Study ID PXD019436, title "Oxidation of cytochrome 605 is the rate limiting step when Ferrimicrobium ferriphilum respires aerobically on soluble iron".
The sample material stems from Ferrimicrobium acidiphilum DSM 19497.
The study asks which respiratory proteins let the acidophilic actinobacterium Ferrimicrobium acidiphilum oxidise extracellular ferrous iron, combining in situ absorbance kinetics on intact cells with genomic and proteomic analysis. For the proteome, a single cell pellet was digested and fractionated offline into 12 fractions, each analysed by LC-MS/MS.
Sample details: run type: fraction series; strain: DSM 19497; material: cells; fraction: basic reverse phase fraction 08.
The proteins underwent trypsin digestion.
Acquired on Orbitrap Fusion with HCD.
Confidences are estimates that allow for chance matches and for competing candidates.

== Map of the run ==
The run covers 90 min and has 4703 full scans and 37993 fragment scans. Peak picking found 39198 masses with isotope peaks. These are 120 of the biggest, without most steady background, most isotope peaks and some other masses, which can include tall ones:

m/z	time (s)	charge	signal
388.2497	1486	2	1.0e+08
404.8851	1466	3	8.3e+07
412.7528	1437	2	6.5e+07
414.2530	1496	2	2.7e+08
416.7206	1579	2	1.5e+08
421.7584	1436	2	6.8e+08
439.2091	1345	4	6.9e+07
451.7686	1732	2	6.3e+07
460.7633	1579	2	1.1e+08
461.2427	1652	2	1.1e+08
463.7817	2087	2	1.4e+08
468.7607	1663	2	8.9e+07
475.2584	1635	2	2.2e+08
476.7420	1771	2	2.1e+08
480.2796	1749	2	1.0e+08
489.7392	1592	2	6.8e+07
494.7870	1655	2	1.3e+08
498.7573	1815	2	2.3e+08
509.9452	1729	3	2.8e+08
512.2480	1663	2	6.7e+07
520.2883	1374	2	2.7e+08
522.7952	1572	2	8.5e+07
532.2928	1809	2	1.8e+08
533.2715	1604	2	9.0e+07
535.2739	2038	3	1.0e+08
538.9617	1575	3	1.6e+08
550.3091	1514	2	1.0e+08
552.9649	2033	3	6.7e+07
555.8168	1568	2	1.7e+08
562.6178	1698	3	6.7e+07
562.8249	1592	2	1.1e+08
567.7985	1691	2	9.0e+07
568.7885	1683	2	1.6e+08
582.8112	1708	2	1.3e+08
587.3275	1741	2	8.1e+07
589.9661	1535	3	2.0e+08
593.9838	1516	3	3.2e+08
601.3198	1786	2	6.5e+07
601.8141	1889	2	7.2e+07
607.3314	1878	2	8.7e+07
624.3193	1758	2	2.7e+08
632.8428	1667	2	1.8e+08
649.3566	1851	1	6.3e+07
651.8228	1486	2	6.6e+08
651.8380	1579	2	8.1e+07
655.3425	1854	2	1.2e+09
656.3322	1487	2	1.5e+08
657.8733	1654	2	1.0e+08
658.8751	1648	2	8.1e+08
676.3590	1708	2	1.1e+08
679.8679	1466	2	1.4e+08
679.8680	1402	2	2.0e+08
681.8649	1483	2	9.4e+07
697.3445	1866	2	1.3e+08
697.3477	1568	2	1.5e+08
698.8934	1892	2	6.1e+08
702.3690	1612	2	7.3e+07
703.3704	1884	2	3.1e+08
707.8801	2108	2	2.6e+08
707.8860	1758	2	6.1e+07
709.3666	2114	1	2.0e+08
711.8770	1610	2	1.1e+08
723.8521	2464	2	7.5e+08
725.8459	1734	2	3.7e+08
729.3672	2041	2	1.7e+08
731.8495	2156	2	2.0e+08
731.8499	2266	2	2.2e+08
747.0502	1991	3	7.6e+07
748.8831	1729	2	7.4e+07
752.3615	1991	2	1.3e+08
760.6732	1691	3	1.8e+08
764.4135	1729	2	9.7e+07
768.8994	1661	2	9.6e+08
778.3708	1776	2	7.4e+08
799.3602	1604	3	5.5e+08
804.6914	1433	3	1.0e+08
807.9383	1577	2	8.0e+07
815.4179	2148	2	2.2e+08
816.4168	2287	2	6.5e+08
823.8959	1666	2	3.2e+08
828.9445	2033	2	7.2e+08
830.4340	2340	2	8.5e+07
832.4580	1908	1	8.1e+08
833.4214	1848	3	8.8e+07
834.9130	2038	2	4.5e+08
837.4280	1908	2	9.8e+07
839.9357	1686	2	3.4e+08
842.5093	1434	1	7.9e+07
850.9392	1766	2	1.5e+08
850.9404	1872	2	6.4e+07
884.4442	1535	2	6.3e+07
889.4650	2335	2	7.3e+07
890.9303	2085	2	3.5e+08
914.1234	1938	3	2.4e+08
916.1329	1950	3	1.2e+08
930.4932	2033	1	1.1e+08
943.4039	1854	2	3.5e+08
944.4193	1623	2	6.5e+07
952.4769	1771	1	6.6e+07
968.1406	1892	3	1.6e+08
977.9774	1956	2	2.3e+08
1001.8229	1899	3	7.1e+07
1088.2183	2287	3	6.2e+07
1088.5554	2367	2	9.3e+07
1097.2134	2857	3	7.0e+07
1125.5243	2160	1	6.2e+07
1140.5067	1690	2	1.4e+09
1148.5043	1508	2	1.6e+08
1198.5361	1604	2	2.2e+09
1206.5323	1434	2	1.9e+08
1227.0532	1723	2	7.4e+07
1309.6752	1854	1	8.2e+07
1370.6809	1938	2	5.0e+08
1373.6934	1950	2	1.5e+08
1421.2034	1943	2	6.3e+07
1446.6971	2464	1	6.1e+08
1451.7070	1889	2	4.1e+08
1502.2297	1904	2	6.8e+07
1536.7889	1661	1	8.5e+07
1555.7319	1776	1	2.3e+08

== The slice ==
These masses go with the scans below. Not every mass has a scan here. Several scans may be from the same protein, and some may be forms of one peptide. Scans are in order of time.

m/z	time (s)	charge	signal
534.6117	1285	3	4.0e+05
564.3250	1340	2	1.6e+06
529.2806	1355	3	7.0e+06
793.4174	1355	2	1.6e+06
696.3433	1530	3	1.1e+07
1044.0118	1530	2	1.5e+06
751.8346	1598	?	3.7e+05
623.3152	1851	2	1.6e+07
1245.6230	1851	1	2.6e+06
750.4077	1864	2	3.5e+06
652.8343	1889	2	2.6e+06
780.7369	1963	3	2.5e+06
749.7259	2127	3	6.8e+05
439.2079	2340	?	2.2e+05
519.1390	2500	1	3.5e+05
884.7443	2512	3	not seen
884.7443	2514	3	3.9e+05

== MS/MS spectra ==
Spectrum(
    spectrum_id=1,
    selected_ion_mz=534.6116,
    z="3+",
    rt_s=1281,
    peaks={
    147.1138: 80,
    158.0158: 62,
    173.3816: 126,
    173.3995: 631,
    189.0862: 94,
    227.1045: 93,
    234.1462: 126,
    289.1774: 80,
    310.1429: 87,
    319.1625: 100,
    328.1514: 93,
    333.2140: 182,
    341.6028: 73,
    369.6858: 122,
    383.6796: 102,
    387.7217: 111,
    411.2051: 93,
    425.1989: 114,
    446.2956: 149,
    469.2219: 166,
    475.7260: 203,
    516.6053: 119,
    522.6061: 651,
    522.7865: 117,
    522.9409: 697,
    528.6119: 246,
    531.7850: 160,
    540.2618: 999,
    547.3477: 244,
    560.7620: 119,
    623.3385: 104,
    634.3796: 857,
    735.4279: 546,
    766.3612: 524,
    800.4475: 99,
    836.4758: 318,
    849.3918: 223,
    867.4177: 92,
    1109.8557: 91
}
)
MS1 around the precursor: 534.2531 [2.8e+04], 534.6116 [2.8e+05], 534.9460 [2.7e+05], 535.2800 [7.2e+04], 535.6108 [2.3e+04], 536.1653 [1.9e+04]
Fragment matches: 147.1138 [y1 +K] | 234.1462 [y2 +S] | 333.2140 [y3 +V] | 446.2956 [y4 +I] | 547.3477 [y5 +T] | 634.3796 [y6 +S] | 735.4279 [y7 +T] | 836.4758 [y8 +T] | 531.7850 [y10²⁺ +PE] | 469.2219 [b4] | 540.2618 [b5 +A] | 319.1625 [b6²⁺ +P] | 766.3612 [b7 +E] | 383.6796 [b7²⁺] | 867.4177 [b8 +T] | 522.7865 [y10-H2O²⁺] | 849.3918 [b8-H2O] | 425.1989 [b8-H2O²⁺] | 475.7260 [b9-H2O²⁺] | 528.6119 [prec-H2O³⁺] | 189.0862 [internal TS] | 227.1045 [internal PE] | 310.1429 [internal PET-H2O] | 328.1514 [internal PET]
Sequence: M(ox)IHAAPETTSTIVSK (prob. 0.99)
From: FeS cluster assembly protein SufB (sufB, A0A0D8FY05)

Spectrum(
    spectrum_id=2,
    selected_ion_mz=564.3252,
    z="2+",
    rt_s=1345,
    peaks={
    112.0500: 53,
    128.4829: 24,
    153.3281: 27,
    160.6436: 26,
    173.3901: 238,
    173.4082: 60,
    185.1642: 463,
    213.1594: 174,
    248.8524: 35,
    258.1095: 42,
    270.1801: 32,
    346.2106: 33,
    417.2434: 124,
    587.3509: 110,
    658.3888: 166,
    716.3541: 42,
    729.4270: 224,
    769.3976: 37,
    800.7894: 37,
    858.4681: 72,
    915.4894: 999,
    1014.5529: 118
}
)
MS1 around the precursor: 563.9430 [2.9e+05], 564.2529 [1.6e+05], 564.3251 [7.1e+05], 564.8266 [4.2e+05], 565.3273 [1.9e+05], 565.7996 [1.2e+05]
Fragment matches: 346.2106 [y3 +QAK] | 417.2434 [y4 +A] | 587.3509 [y6 +GI] | 658.3888 [y7 +A] | 729.4270 [y8 +A] | 858.4681 [y9 +E] | 915.4894 [y10 +G] | 1014.5529 [y11 +V] | 213.1594 [b2 +IV] | 270.1801 [b3 +G] | 185.1642 [a2] | 258.1095 [internal GEA]
Sequence: IVGEAAGIAQAK (prob. 0.99)
From: Transcriptional regulatory protein DegU (degU, A0A0D8FQ61)

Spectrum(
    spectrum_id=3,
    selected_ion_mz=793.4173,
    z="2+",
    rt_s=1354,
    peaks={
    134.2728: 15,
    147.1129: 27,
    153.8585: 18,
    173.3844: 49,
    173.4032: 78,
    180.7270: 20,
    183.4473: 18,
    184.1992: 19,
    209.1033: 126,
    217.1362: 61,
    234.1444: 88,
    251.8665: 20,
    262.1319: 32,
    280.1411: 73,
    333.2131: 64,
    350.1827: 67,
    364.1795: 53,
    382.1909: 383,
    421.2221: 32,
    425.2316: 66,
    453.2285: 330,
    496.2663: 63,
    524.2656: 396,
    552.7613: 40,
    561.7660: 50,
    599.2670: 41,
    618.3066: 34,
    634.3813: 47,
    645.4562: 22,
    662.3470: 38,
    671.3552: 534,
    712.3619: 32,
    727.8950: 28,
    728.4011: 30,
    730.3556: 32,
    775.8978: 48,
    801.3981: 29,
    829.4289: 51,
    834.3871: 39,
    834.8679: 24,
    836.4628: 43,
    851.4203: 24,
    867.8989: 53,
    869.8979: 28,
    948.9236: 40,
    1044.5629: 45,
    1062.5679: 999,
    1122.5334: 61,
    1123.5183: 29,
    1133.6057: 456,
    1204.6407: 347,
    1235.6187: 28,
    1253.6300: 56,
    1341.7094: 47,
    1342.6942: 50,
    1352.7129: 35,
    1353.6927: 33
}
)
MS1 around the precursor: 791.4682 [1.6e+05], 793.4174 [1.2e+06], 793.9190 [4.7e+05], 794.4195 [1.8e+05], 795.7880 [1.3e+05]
Compared with scan 1, this peptide measures about 15.99 Da lighter. Shared peaks include that scan's y1, y2, y3, y6 and y8. Moved by the same mass: scan 1's b4 to 453.2285, b5 to 524.2656.
Fragment matches: 147.1129 [y1 +K] | 234.1444 [y2 +S] | 333.2131 [y3 +V] | 634.3813 [y6 +STI] | 836.4628 [y8 +TT] | 1062.5679 [y10 +PE] | 1133.6057 [y11 +A] | 1204.6407 [y12 +A] | 1341.7094 [y13 +H] | 671.3552 [y13²⁺] | 727.8950 [y14²⁺ +I] | 382.1909 [b3 +MIH] | 453.2285 [b4 +A] | 524.2656 [b5 +A] | 1253.6300 [b12] | 1044.5629 [y10-H2O] | 662.3470 [y13-H2O²⁺] | 364.1795 [b3-H2O] | 1122.5334 [b11-H2O] | 561.7660 [b11-H2O²⁺] | 1235.6187 [b12-H2O] | 618.3066 [b12-H2O²⁺] | 217.1362 [a2] | 425.2316 [a4] | 209.1033 [internal HA] | 280.1411 [internal HAA] | 728.4011 [y14²⁺ M+1]
Sequence: MIHAAPETTSTIVSK (prob. 0.99)
From: FeS cluster assembly protein SufB (sufB, A0A0D8FY05)

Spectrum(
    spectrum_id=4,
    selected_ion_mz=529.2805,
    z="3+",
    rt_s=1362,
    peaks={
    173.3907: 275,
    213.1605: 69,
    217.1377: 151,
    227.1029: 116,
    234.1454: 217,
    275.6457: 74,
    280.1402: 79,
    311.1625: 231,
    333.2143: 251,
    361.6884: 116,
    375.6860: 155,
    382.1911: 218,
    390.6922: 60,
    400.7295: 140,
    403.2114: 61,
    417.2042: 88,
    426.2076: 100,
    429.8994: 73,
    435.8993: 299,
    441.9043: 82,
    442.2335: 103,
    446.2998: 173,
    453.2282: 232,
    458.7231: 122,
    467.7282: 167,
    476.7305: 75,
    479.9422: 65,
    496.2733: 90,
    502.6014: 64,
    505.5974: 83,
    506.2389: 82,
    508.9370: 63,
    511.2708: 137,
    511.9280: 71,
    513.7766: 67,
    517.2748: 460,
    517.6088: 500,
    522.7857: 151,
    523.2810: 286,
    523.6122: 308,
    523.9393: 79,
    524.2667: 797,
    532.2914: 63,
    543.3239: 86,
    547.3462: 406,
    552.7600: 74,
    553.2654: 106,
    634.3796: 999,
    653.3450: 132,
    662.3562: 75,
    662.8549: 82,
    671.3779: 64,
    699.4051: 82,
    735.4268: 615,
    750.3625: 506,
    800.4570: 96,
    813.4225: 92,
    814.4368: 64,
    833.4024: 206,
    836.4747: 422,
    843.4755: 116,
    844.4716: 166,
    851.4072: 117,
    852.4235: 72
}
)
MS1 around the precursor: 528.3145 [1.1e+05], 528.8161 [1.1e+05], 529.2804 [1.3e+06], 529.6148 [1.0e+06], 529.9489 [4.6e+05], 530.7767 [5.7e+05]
The same neutral mass as scan 3, in a different charge state and at about the same time. The peaks in common include scan 3's b3, b4, b5, y2, y3, y6 and y8.
Fragment matches: 234.1454 [y2 +SK] | 333.2143 [y3 +V] | 446.2998 [y4 +I] | 547.3462 [y5 +T] | 634.3796 [y6 +S] | 735.4268 [y7 +T] | 836.4747 [y8 +T] | 382.1911 [b3 +MIH] | 453.2282 [b4 +A] | 524.2667 [b5 +A] | 311.1625 [b6²⁺ +P] | 750.3625 [b7 +E] | 375.6860 [b7²⁺] | 851.4072 [b8 +T] | 426.2076 [b8²⁺] | 476.7305 [b9²⁺ +T] | 522.7857 [y10-H2O²⁺] | 662.3562 [y13-H2O²⁺] | 833.4024 [b8-H2O] | 417.2042 [b8-H2O²⁺] | 467.7282 [b9-H2O²⁺] | 217.1377 [a2] | 496.2733 [a5] | 523.2810 [prec-H2O³⁺] | 523.6122 [prec-NH3³⁺] | 213.1605 [internal IV] | 227.1029 [internal PE] | 280.1402 [internal HAA] | 662.8549 [y13-H2O²⁺ M+1]
Sequence: MIHAAPETTSTIVSK (prob. 0.99)
From: FeS cluster assembly protein SufB (sufB, A0A0D8FY05)

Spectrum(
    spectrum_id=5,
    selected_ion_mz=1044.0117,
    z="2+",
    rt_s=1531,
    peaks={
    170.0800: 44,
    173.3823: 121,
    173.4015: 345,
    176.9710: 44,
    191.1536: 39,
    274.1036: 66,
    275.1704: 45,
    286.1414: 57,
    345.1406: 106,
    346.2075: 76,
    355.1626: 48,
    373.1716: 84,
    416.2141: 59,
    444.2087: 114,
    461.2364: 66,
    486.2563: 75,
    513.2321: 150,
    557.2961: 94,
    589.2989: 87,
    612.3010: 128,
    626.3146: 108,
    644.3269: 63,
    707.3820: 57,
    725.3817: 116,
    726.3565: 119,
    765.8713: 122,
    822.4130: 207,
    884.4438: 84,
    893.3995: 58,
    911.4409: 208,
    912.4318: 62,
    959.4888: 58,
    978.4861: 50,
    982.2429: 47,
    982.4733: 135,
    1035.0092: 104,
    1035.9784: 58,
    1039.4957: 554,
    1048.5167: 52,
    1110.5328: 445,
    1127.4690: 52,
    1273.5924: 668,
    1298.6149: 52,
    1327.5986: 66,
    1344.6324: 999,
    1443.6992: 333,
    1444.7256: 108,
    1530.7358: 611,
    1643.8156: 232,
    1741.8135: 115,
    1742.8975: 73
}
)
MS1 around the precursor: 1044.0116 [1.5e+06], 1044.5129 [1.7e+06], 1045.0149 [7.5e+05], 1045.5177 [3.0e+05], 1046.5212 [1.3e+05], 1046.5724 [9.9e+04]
Fragment matches: 275.1704 [y3 +GAK] | 346.2075 [y4 +A] | 461.2364 [y5 +D] | 589.2989 [y6 +Q] | 726.3565 [y7 +H] | 911.4409 [y9 +GQ] | 982.4733 [y10 +A] | 1039.4957 [y11 +G] | 1110.5328 [y12 +A] | 1273.5924 [y13 +Y] | 1344.6324 [y14 +A] | 1443.6992 [y15 +V] | 1530.7358 [y16 +S] | 765.8713 [y16²⁺] | 1643.8156 [y17 +L] | 822.4130 [y17²⁺] | 1742.8975 [y18 +V] | 345.1406 [b4] | 444.2087 [b5 +V] | 557.2961 [b6 +L] | 644.3269 [b7 +S] | 1741.8135 [b18] | 1327.5986 [y14-NH3] | 626.3146 [b7-H2O] | 725.3817 [b8-H2O] | 959.4888 [b10-H2O] | 416.2141 [a5] | 1035.0092 [prec-H2O²⁺] | 274.1036 [internal SGE] | 286.1414 [internal GEV] | 373.1716 [internal SGEV]
Sequence: ASGEVLSVAYAGAGQHQDAGAK (prob. 0.99)
From: FeS cluster assembly protein SufB (sufB, A0A0D8FY05)

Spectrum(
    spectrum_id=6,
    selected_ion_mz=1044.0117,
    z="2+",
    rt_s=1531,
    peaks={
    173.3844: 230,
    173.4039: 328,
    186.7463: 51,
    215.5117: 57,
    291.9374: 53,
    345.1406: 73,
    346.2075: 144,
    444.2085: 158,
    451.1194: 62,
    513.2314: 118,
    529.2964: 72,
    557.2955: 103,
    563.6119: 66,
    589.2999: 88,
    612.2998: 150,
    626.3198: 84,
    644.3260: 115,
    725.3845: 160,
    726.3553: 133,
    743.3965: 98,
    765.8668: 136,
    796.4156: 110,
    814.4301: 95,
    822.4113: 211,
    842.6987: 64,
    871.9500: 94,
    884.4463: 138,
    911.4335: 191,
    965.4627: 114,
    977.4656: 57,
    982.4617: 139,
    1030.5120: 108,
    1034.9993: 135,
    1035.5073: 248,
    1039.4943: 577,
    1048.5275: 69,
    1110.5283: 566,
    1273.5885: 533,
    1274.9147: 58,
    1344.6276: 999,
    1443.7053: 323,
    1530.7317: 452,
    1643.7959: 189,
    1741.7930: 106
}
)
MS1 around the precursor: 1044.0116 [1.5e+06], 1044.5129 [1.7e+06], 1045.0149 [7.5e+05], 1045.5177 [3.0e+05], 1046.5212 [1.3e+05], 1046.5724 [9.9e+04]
The same precursor as scan 5 and at about the same time. Shared peaks include scan 5's y12, y13, y14, y15, y16, y16²⁺, y17 and y17²⁺.
Fragment matches: 346.2075 [y4] | 589.2999 [y6 +QD] | 726.3553 [y7 +H] | 911.4335 [y9 +GQ] | 982.4617 [y10 +A] | 1039.4943 [y11 +G] | 1110.5283 [y12 +A] | 1273.5885 [y13 +Y] | 1344.6276 [y14 +A] | 1443.7053 [y15 +V] | 1530.7317 [y16 +S] | 765.8668 [y16²⁺] | 1643.7959 [y17 +L] | 822.4113 [y17²⁺] | 871.9500 [y18²⁺ +V] | 345.1406 [b4] | 444.2085 [b5 +V] | 557.2955 [b6 +L] | 644.3260 [b7 +S] | 743.3965 [b8 +V] | 814.4301 [b9 +A] | 1048.5275 [b11 +YA] | 1741.7930 [b18] | 626.3198 [b7-H2O] | 725.3845 [b8-H2O] | 796.4156 [b9-H2O] | 1030.5120 [b11-H2O] | 529.2964 [a6] | 1034.9993 [prec-H2O²⁺] | 1035.5073 [prec-NH3²⁺]
Sequence: ASGEVLSVAYAGAGQHQDAGAK (prob. 0.99)
From: FeS cluster assembly protein SufB (sufB, A0A0D8FY05)

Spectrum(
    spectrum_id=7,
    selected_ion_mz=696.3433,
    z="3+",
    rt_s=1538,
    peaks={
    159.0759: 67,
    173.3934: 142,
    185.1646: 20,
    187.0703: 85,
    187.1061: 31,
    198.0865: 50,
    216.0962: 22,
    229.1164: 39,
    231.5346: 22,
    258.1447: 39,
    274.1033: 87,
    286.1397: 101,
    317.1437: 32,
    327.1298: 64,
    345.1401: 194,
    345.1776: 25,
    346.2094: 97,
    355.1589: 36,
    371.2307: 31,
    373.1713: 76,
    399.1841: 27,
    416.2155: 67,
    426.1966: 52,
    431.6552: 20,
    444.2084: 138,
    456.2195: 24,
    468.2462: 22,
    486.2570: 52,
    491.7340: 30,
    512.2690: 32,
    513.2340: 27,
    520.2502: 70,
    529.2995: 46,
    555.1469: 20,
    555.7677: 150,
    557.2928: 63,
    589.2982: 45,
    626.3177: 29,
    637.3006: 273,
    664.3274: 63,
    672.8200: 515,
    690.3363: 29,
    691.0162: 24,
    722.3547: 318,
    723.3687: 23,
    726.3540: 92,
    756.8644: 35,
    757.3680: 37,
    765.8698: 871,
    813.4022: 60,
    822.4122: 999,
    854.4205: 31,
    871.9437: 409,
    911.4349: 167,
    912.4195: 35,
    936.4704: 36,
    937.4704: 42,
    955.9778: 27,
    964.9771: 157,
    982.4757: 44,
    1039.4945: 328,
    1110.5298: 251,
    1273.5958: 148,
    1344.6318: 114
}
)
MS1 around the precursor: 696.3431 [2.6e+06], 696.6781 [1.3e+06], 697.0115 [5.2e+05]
Same neutral mass as scan 5, in a different charge state and at about the same time. Recurring here: that scan's y9, y10, y11, y12, y13, y14, y16²⁺ and y17²⁺.
Fragment matches: 346.2094 [y4] | 589.2982 [y6 +QD] | 726.3540 [y7 +H] | 854.4205 [y8 +Q] | 911.4349 [y9 +G] | 456.2195 [y9²⁺] | 982.4757 [y10 +A] | 491.7340 [y10²⁺] | 1039.4945 [y11 +G] | 520.2502 [y11²⁺] | 1110.5298 [y12 +A] | 555.7677 [y12²⁺] | 1273.5958 [y13 +Y] | 637.3006 [y13²⁺] | 1344.6318 [y14 +A] | 672.8200 [y14²⁺] | 722.3547 [y15²⁺ +V] | 765.8698 [y16²⁺ +S] | 822.4122 [y17²⁺ +L] | 871.9437 [y18²⁺ +V] | 936.4704 [y19²⁺ +E] | 964.9771 [y20²⁺ +G] | 159.0759 [b2 +AS] | 216.0962 [b3 +G] | 345.1401 [b4 +E] | 444.2084 [b5 +V] | 557.2928 [b6 +L] | 258.1447 [y3-NH3] | 756.8644 [y16-H2O²⁺] | 813.4022 [y17-H2O²⁺] | 955.9778 [y20-H2O²⁺] | 198.0865 [b3-H2O] | 327.1298 [b4-H2O] | 426.1966 [b5-H2O] | 626.3177 [b7-H2O] | 317.1437 [a4] | 416.2155 [a5] | 529.2995 [a6] | 690.3363 [prec-H2O³⁺] | 187.0703 [internal GE] | 187.1061 [internal SV] | 229.1164 [internal EV] | 274.1033 [internal SGE] | 286.1397 [internal GEV] | 371.2307 [internal LSVA] | 373.1713 [internal SGEV] | 757.3680 [y16-H2O²⁺ M+1]
Sequence: ASGEVLSVAYAGAGQHQDAGAK (prob. 0.99)
From: FeS cluster assembly protein SufB (sufB, A0A0D8FY05)

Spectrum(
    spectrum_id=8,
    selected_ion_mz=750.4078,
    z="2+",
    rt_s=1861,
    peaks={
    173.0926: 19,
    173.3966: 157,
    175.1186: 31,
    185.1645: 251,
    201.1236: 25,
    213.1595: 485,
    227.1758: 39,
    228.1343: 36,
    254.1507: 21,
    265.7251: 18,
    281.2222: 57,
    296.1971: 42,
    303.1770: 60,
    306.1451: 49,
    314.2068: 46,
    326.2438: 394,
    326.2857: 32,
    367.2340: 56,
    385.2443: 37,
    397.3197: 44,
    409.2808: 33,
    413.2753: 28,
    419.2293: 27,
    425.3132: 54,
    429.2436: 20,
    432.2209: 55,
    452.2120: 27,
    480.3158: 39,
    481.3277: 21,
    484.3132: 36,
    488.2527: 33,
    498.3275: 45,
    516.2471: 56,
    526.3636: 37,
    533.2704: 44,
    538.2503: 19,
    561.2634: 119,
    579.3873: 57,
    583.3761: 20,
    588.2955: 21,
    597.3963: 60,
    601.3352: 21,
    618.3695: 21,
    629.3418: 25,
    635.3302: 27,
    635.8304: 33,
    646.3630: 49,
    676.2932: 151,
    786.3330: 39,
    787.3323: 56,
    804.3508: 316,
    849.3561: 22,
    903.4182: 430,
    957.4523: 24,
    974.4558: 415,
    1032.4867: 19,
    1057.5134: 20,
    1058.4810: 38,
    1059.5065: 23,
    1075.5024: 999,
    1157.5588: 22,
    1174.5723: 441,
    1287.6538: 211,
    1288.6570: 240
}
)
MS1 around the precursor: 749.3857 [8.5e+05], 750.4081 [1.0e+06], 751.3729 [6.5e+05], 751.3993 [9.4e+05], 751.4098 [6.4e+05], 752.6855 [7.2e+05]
Fragment matches: 175.1186 [y1 +R] | 303.1770 [y2 +Q] | 432.2209 [y3 +E] | 561.2634 [y4 +E] | 676.2932 [y5 +D] | 804.3508 [y6 +Q] | 903.4182 [y7 +V] | 452.2120 [y7²⁺] | 974.4558 [y8 +A] | 1075.5024 [y9 +T] | 538.2503 [y9²⁺] | 1174.5723 [y10 +V] | 1287.6538 [y11 +L] | 213.1595 [b2 +VL] | 326.2438 [b3 +L] | 425.3132 [b4 +V] | 526.3636 [b5 +T] | 597.3963 [b6 +A] | 786.3330 [y6-H2O] | 1058.4810 [y9-NH3] | 635.3302 [y11-H2O²⁺] | 579.3873 [b6-H2O] | 185.1645 [a2] | 397.3197 [a4] | 173.0926 [internal TA] | 201.1236 [internal VT] | 227.1758 [internal LL] | 228.1343 [internal VQ] | 296.1971 [internal LVT-H2O] | 314.2068 [internal LVT] | 385.2443 [internal LVTA] | 635.8304 [y11-H2O²⁺ M+1] | 1288.6570 [y11 M+1]
Sequence: VLLVTAVQDEEQR (prob. 0.99)
From: Major facilitator superfamily protein (FEAC_00020, A0A0D8FXL1)

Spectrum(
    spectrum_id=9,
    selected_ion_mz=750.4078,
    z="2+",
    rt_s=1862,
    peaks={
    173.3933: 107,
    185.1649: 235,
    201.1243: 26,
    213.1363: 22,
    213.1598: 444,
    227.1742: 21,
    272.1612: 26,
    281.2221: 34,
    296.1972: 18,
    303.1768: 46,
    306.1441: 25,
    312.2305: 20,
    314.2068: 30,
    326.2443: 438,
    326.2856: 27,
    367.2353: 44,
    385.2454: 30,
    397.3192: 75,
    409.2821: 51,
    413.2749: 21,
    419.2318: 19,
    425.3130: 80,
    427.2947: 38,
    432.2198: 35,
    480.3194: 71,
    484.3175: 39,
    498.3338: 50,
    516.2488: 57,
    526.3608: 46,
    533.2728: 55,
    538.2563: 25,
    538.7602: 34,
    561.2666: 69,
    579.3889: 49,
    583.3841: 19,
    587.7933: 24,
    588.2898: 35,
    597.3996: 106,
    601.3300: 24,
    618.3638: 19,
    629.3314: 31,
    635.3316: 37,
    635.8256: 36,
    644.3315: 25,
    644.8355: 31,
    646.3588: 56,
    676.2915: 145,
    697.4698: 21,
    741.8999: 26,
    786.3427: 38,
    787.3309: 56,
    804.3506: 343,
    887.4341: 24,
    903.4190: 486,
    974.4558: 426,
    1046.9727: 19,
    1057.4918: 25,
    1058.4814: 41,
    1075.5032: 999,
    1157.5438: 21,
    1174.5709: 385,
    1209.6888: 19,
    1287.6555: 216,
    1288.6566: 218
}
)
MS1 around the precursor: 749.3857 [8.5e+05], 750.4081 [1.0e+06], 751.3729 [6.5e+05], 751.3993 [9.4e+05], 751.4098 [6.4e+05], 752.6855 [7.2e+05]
The same precursor as scan 8 and at about the same time. The peaks in common include that scan's y5, y6, y7, y8, y9, y9²⁺, y10 and y11.
Fragment matches: 303.1768 [y2 +QR] | 432.2198 [y3 +E] | 561.2666 [y4 +E] | 676.2915 [y5 +D] | 804.3506 [y6 +Q] | 903.4190 [y7 +V] | 974.4558 [y8 +A] | 1075.5032 [y9 +T] | 538.2563 [y9²⁺] | 1174.5709 [y10 +V] | 587.7933 [y10²⁺] | 1287.6555 [y11 +L] | 644.3315 [y11²⁺] | 213.1598 [b2 +VL] | 326.2443 [b3 +L] | 425.3130 [b4 +V] | 526.3608 [b5 +T] | 597.3996 [b6 +A] | 786.3427 [y6-H2O] | 1057.4918 [y9-H2O] | 1058.4814 [y9-NH3] | 1157.5438 [y10-NH3] | 635.3316 [y11-H2O²⁺] | 579.3889 [b6-H2O] | 185.1649 [a2] | 397.3192 [a4] | 741.8999 [prec-NH3²⁺] | 201.1243 [internal VT] | 227.1742 [internal LL] | 272.1612 [internal VTA] | 296.1972 [internal LVT-H2O] | 314.2068 [internal LVT] | 385.2454 [internal LVTA] | 427.2947 [internal LLVT] | 538.7602 [y9²⁺ M+1] | 588.2898 [y10²⁺ M+1] | 644.8355 [y11²⁺ M+1] | 1288.6566 [y11 M+1]
Sequence: VLLVTAVQDEEQR (prob. 0.99)
From: Major facilitator superfamily protein (FEAC_00020, A0A0D8FXL1)

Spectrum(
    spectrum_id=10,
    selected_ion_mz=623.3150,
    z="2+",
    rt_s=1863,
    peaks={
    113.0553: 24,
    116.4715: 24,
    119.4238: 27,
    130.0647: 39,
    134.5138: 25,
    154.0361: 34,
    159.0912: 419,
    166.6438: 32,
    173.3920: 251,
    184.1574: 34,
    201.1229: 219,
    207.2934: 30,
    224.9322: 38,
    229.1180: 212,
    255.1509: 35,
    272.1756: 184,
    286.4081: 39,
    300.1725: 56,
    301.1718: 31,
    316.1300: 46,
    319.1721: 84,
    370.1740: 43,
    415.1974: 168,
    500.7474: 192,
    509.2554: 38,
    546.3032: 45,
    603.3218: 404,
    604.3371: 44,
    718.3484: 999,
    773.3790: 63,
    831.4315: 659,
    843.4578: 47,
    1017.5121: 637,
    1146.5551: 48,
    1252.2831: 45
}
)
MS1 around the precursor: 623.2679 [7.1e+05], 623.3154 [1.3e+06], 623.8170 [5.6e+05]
Fragment matches: 319.1721 [y3 +GSR] | 546.3032 [y5 +NI] | 603.3218 [y6 +G] | 718.3484 [y7 +D] | 831.4315 [y8 +I] | 1017.5121 [y9 +W] | 509.2554 [y9²⁺] | 1146.5551 [y10 +E] | 229.1180 [b2 +VE] | 415.1974 [b3 +W] | 500.7474 [y9-NH3²⁺] | 201.1229 [a2] | 272.1756 [internal WI-CO] | 300.1725 [internal WI] | 316.1300 [internal EW] | 159.0912 [Imm-W]
Sequence: VEWIDGNIGSR (prob. 0.99)
From: FeS cluster assembly protein SufB (sufB, A0A0D8FY05)

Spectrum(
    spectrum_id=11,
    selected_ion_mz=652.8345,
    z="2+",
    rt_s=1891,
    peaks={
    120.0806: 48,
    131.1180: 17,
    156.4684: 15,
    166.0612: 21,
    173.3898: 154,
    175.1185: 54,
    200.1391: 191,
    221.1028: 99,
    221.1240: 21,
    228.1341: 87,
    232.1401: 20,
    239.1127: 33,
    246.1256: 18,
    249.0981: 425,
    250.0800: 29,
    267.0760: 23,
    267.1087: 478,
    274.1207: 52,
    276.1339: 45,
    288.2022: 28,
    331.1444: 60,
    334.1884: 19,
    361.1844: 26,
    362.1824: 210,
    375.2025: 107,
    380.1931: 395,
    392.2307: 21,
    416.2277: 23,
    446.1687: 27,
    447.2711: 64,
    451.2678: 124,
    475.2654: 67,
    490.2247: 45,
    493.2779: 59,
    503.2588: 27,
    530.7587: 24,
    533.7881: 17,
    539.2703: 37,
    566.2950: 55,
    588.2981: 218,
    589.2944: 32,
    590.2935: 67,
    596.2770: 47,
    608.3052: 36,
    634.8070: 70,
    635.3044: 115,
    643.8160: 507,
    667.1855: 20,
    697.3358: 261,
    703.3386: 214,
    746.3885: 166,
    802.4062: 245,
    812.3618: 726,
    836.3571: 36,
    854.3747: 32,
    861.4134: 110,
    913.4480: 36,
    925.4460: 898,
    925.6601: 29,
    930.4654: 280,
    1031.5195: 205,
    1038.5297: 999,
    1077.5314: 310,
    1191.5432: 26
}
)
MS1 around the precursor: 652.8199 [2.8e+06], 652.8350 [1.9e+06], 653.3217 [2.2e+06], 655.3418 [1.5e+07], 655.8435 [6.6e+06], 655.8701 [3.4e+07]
Fragment matches: 175.1185 [y1 +R] | 232.1401 [y2 +G] | 361.1844 [y3 +E] | 490.2247 [y4 +E] | 589.2944 [y5 +V] | 703.3386 [y6 +N] | 802.4062 [y7 +V] | 930.4654 [y8 +Q] | 1077.5314 [y9 +F] | 539.2703 [y9²⁺] | 228.1341 [b2 +NL] | 375.2025 [b3 +F] | 503.2588 [b4 +Q] | 530.7587 [y9-NH3²⁺] | 200.1391 [a2] | 475.2654 [a4] | 120.0806 [Imm-F]
Sequence: NLFQVNVEEGR (prob. 0.99)
From: Benzoyl-CoA oxygenase component B (boxB, A0A0D8FYF5)
Further peaks fit a co-eluting peptide: EHLIDMDYLR/2 at m/z 652.82, with 267.1087 [b2] | 288.2022 [y2] | 380.1931 [b3] | 451.2678 [y3] | 493.2779 [b4] | 566.2950 [y4] | 608.3052 [b5] | 697.3358 [y5] | 812.3618 [y6] | 854.3747 [b7] | 925.4460 [y7] | 1038.5297 [y8]

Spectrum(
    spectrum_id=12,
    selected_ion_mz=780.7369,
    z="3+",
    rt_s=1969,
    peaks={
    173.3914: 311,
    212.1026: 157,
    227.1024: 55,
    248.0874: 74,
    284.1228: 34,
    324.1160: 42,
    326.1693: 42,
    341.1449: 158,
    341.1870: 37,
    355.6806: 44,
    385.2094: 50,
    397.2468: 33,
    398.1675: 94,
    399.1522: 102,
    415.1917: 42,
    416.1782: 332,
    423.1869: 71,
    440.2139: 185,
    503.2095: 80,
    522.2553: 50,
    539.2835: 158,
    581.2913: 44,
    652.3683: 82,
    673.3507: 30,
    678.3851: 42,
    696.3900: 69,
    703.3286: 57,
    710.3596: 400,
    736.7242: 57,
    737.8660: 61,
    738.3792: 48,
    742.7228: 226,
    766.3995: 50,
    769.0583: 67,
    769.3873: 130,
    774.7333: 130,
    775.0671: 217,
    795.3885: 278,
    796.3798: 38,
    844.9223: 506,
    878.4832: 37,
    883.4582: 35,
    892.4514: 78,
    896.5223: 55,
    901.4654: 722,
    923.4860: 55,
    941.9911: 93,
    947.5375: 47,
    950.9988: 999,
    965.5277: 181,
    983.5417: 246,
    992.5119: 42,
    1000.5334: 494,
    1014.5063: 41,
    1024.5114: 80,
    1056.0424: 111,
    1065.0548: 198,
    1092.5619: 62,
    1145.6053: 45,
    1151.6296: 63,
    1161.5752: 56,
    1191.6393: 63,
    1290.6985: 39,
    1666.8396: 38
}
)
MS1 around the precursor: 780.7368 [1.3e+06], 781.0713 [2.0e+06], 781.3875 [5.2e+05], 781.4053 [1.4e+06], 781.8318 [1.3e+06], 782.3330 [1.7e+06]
Fragment matches: 710.3596 [y8] | 355.6806 [y8²⁺] | 1024.5114 [y11 +TNV] | 1161.5752 [y12 +H] | 581.2913 [y12²⁺] | 673.3507 [y14²⁺ +LA] | 737.8660 [y15²⁺ +E] | 795.3885 [y16²⁺ +D] | 844.9223 [y17²⁺ +V] | 901.4654 [y18²⁺ +L] | 950.9988 [y19²⁺ +V] | 1000.5334 [y20²⁺ +V] | 1065.0548 [y21²⁺ +E] | 742.7228 [y22³⁺ +P] | 212.1026 [b2 +NP] | 341.1449 [b3 +E] | 440.2139 [b4 +V] | 539.2835 [b5 +V] | 652.3683 [b6 +L] | 766.3995 [b14²⁺] | 892.4514 [y18-H2O²⁺] | 941.9911 [y19-H2O²⁺] | 1056.0424 [y21-H2O²⁺] | 324.1160 [b3-NH3] | 423.1869 [b4-NH3] | 522.2553 [b5-NH3] | 774.7333 [prec-H2O³⁺] | 775.0671 [prec-NH3³⁺] | 227.1024 [internal PE] | 326.1693 [internal PEV]
Sequence: NPEVVLVDELAHTNVPGSGAHGK (prob. 0.99)
From: Sensor protein KdpD (kdpD2, A0A0D8FTI1)

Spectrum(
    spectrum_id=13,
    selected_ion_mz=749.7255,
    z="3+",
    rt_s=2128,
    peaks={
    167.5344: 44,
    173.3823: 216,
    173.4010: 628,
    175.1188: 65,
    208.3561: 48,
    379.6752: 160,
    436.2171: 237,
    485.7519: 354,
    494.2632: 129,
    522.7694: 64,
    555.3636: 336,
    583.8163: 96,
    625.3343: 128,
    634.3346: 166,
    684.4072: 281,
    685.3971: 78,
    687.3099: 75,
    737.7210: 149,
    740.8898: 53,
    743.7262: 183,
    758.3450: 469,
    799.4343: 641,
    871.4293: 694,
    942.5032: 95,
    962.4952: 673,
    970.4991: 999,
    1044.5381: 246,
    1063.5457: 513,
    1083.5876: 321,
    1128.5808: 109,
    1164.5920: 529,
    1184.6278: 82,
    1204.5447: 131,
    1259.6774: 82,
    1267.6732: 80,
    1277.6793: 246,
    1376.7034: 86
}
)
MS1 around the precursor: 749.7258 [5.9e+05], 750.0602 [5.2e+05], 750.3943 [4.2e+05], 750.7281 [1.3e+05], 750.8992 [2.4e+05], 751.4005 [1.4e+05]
Fragment matches: 175.1188 [y1 +R] | 555.3636 [y5] | 684.4072 [y6 +E] | 799.4343 [y7 +D] | 962.4952 [y8 +Y] | 1063.5457 [y9 +T] | 1164.5920 [y10 +T] | 1277.6793 [y11 +L] | 687.3099 [b6] | 758.3450 [b7 +A] | 379.6752 [b7²⁺] | 871.4293 [b8 +L] | 436.2171 [b8²⁺] | 970.4991 [b9 +V] | 485.7519 [b9²⁺] | 1083.5876 [b10 +L] | 1184.6278 [b11 +T] | 1259.6774 [y11-H2O] | 583.8163 [b11-H2O²⁺] | 1267.6732 [b12-H2O] | 634.3346 [b12-H2O²⁺] | 942.5032 [a9] | 743.7262 [prec-H2O³⁺]
Sequence: DRTEANALVLTTYDEPALVR (prob. 0.99)
From: Transcriptional regulatory protein DegU (degU, A0A0D8FQ61)

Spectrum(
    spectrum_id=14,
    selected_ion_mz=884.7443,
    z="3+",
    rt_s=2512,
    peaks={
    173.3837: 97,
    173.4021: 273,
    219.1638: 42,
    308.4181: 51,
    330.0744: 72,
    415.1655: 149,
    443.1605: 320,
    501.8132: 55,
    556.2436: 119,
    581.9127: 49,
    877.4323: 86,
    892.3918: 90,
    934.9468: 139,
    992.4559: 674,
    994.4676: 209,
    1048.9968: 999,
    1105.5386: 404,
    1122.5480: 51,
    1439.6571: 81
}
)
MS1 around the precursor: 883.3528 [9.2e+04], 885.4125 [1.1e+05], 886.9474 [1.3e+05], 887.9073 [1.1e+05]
Fragment matches: 994.4676 [y8] | 1122.5480 [y9 +K] | 877.4323 [y15²⁺] | 934.9468 [y16²⁺ +D] | 992.4559 [y17²⁺ +D] | 1048.9968 [y18²⁺ +L] | 1105.5386 [y19²⁺ +L] | 330.0744 [b3 +C(pyrocam)DA] | 443.1605 [b4 +L] | 556.2436 [b5 +L] | 415.1655 [a4]
Sequence: C(pyrocam)DALLLDDNSISETKPYMEIGER (prob. 0.40)
From: FeS cluster assembly protein SufB (sufB, A0A0D8FY05), if the peptide is right

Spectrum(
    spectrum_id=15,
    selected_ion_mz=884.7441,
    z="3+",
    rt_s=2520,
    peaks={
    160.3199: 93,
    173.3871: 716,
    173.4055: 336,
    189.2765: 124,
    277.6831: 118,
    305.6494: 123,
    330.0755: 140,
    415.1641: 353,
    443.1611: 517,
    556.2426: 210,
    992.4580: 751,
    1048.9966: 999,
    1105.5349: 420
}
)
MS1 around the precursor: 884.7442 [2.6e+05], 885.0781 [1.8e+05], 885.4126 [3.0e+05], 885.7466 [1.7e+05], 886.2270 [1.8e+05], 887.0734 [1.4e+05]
Fragment matches: 992.4580 [y17²⁺] | 1048.9966 [y18²⁺ +L] | 1105.5349 [y19²⁺ +L] | 330.0755 [b3 +C(pyrocam)DA] | 443.1611 [b4 +L] | 556.2426 [b5 +L] | 415.1641 [a4]
Sequence: C(pyrocam)DALLLDDNSISETKPYMEIGER (prob. 0.40)
From: FeS cluster assembly protein SufB (sufB, A0A0D8FY05), if the peptide is right

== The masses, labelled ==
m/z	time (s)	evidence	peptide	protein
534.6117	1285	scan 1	M(ox)IHAAPETTSTIVSK	sufB
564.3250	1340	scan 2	IVGEAAGIAQAK	degU
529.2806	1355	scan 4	MIHAAPETTSTIVSK	sufB
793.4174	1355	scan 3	MIHAAPETTSTIVSK	sufB
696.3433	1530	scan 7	ASGEVLSVAYAGAGQHQDAGAK	sufB
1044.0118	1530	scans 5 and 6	ASGEVLSVAYAGAGQHQDAGAK	sufB
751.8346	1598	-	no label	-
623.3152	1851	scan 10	VEWIDGNIGSR	sufB
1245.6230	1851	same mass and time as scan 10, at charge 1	VEWIDGNIGSR	sufB
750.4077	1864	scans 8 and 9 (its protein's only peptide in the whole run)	VLLVTAVQDEEQR	Major facilitator superfamily protein (A0A0D8FXL1) (rests on one peptide)
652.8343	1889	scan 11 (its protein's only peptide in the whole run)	NLFQVNVEEGR	boxB (rests on one peptide)
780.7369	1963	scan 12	NPEVVLVDELAHTNVPGSGAHGK	kdpD2
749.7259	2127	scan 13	DRTEANALVLTTYDEPALVR	degU
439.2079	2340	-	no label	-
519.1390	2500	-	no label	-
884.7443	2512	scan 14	C(pyrocam)DALLLDDNSISETKPYMEIGER (only a guess)	sufB, if the peptide is right
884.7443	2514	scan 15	C(pyrocam)DALLLDDNSISETKPYMEIGER (only a guess)	sufB, if the peptide is right

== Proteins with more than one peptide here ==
- Scans 1, 3, 4, 5, 6, 7 and 10: 3 peptides of FeS cluster assembly protein SufB (sufB, A0A0D8FY05). These scans cover residues 285-295 and 310-346 of its 466 residues. Scans 14 and 15 may belong here too.
- Scans 2 and 13: 2 peptides of Transcriptional regulatory protein DegU (degU, A0A0D8FQ61). These scans cover residues 29-40 and 71-90 of its 209 residues.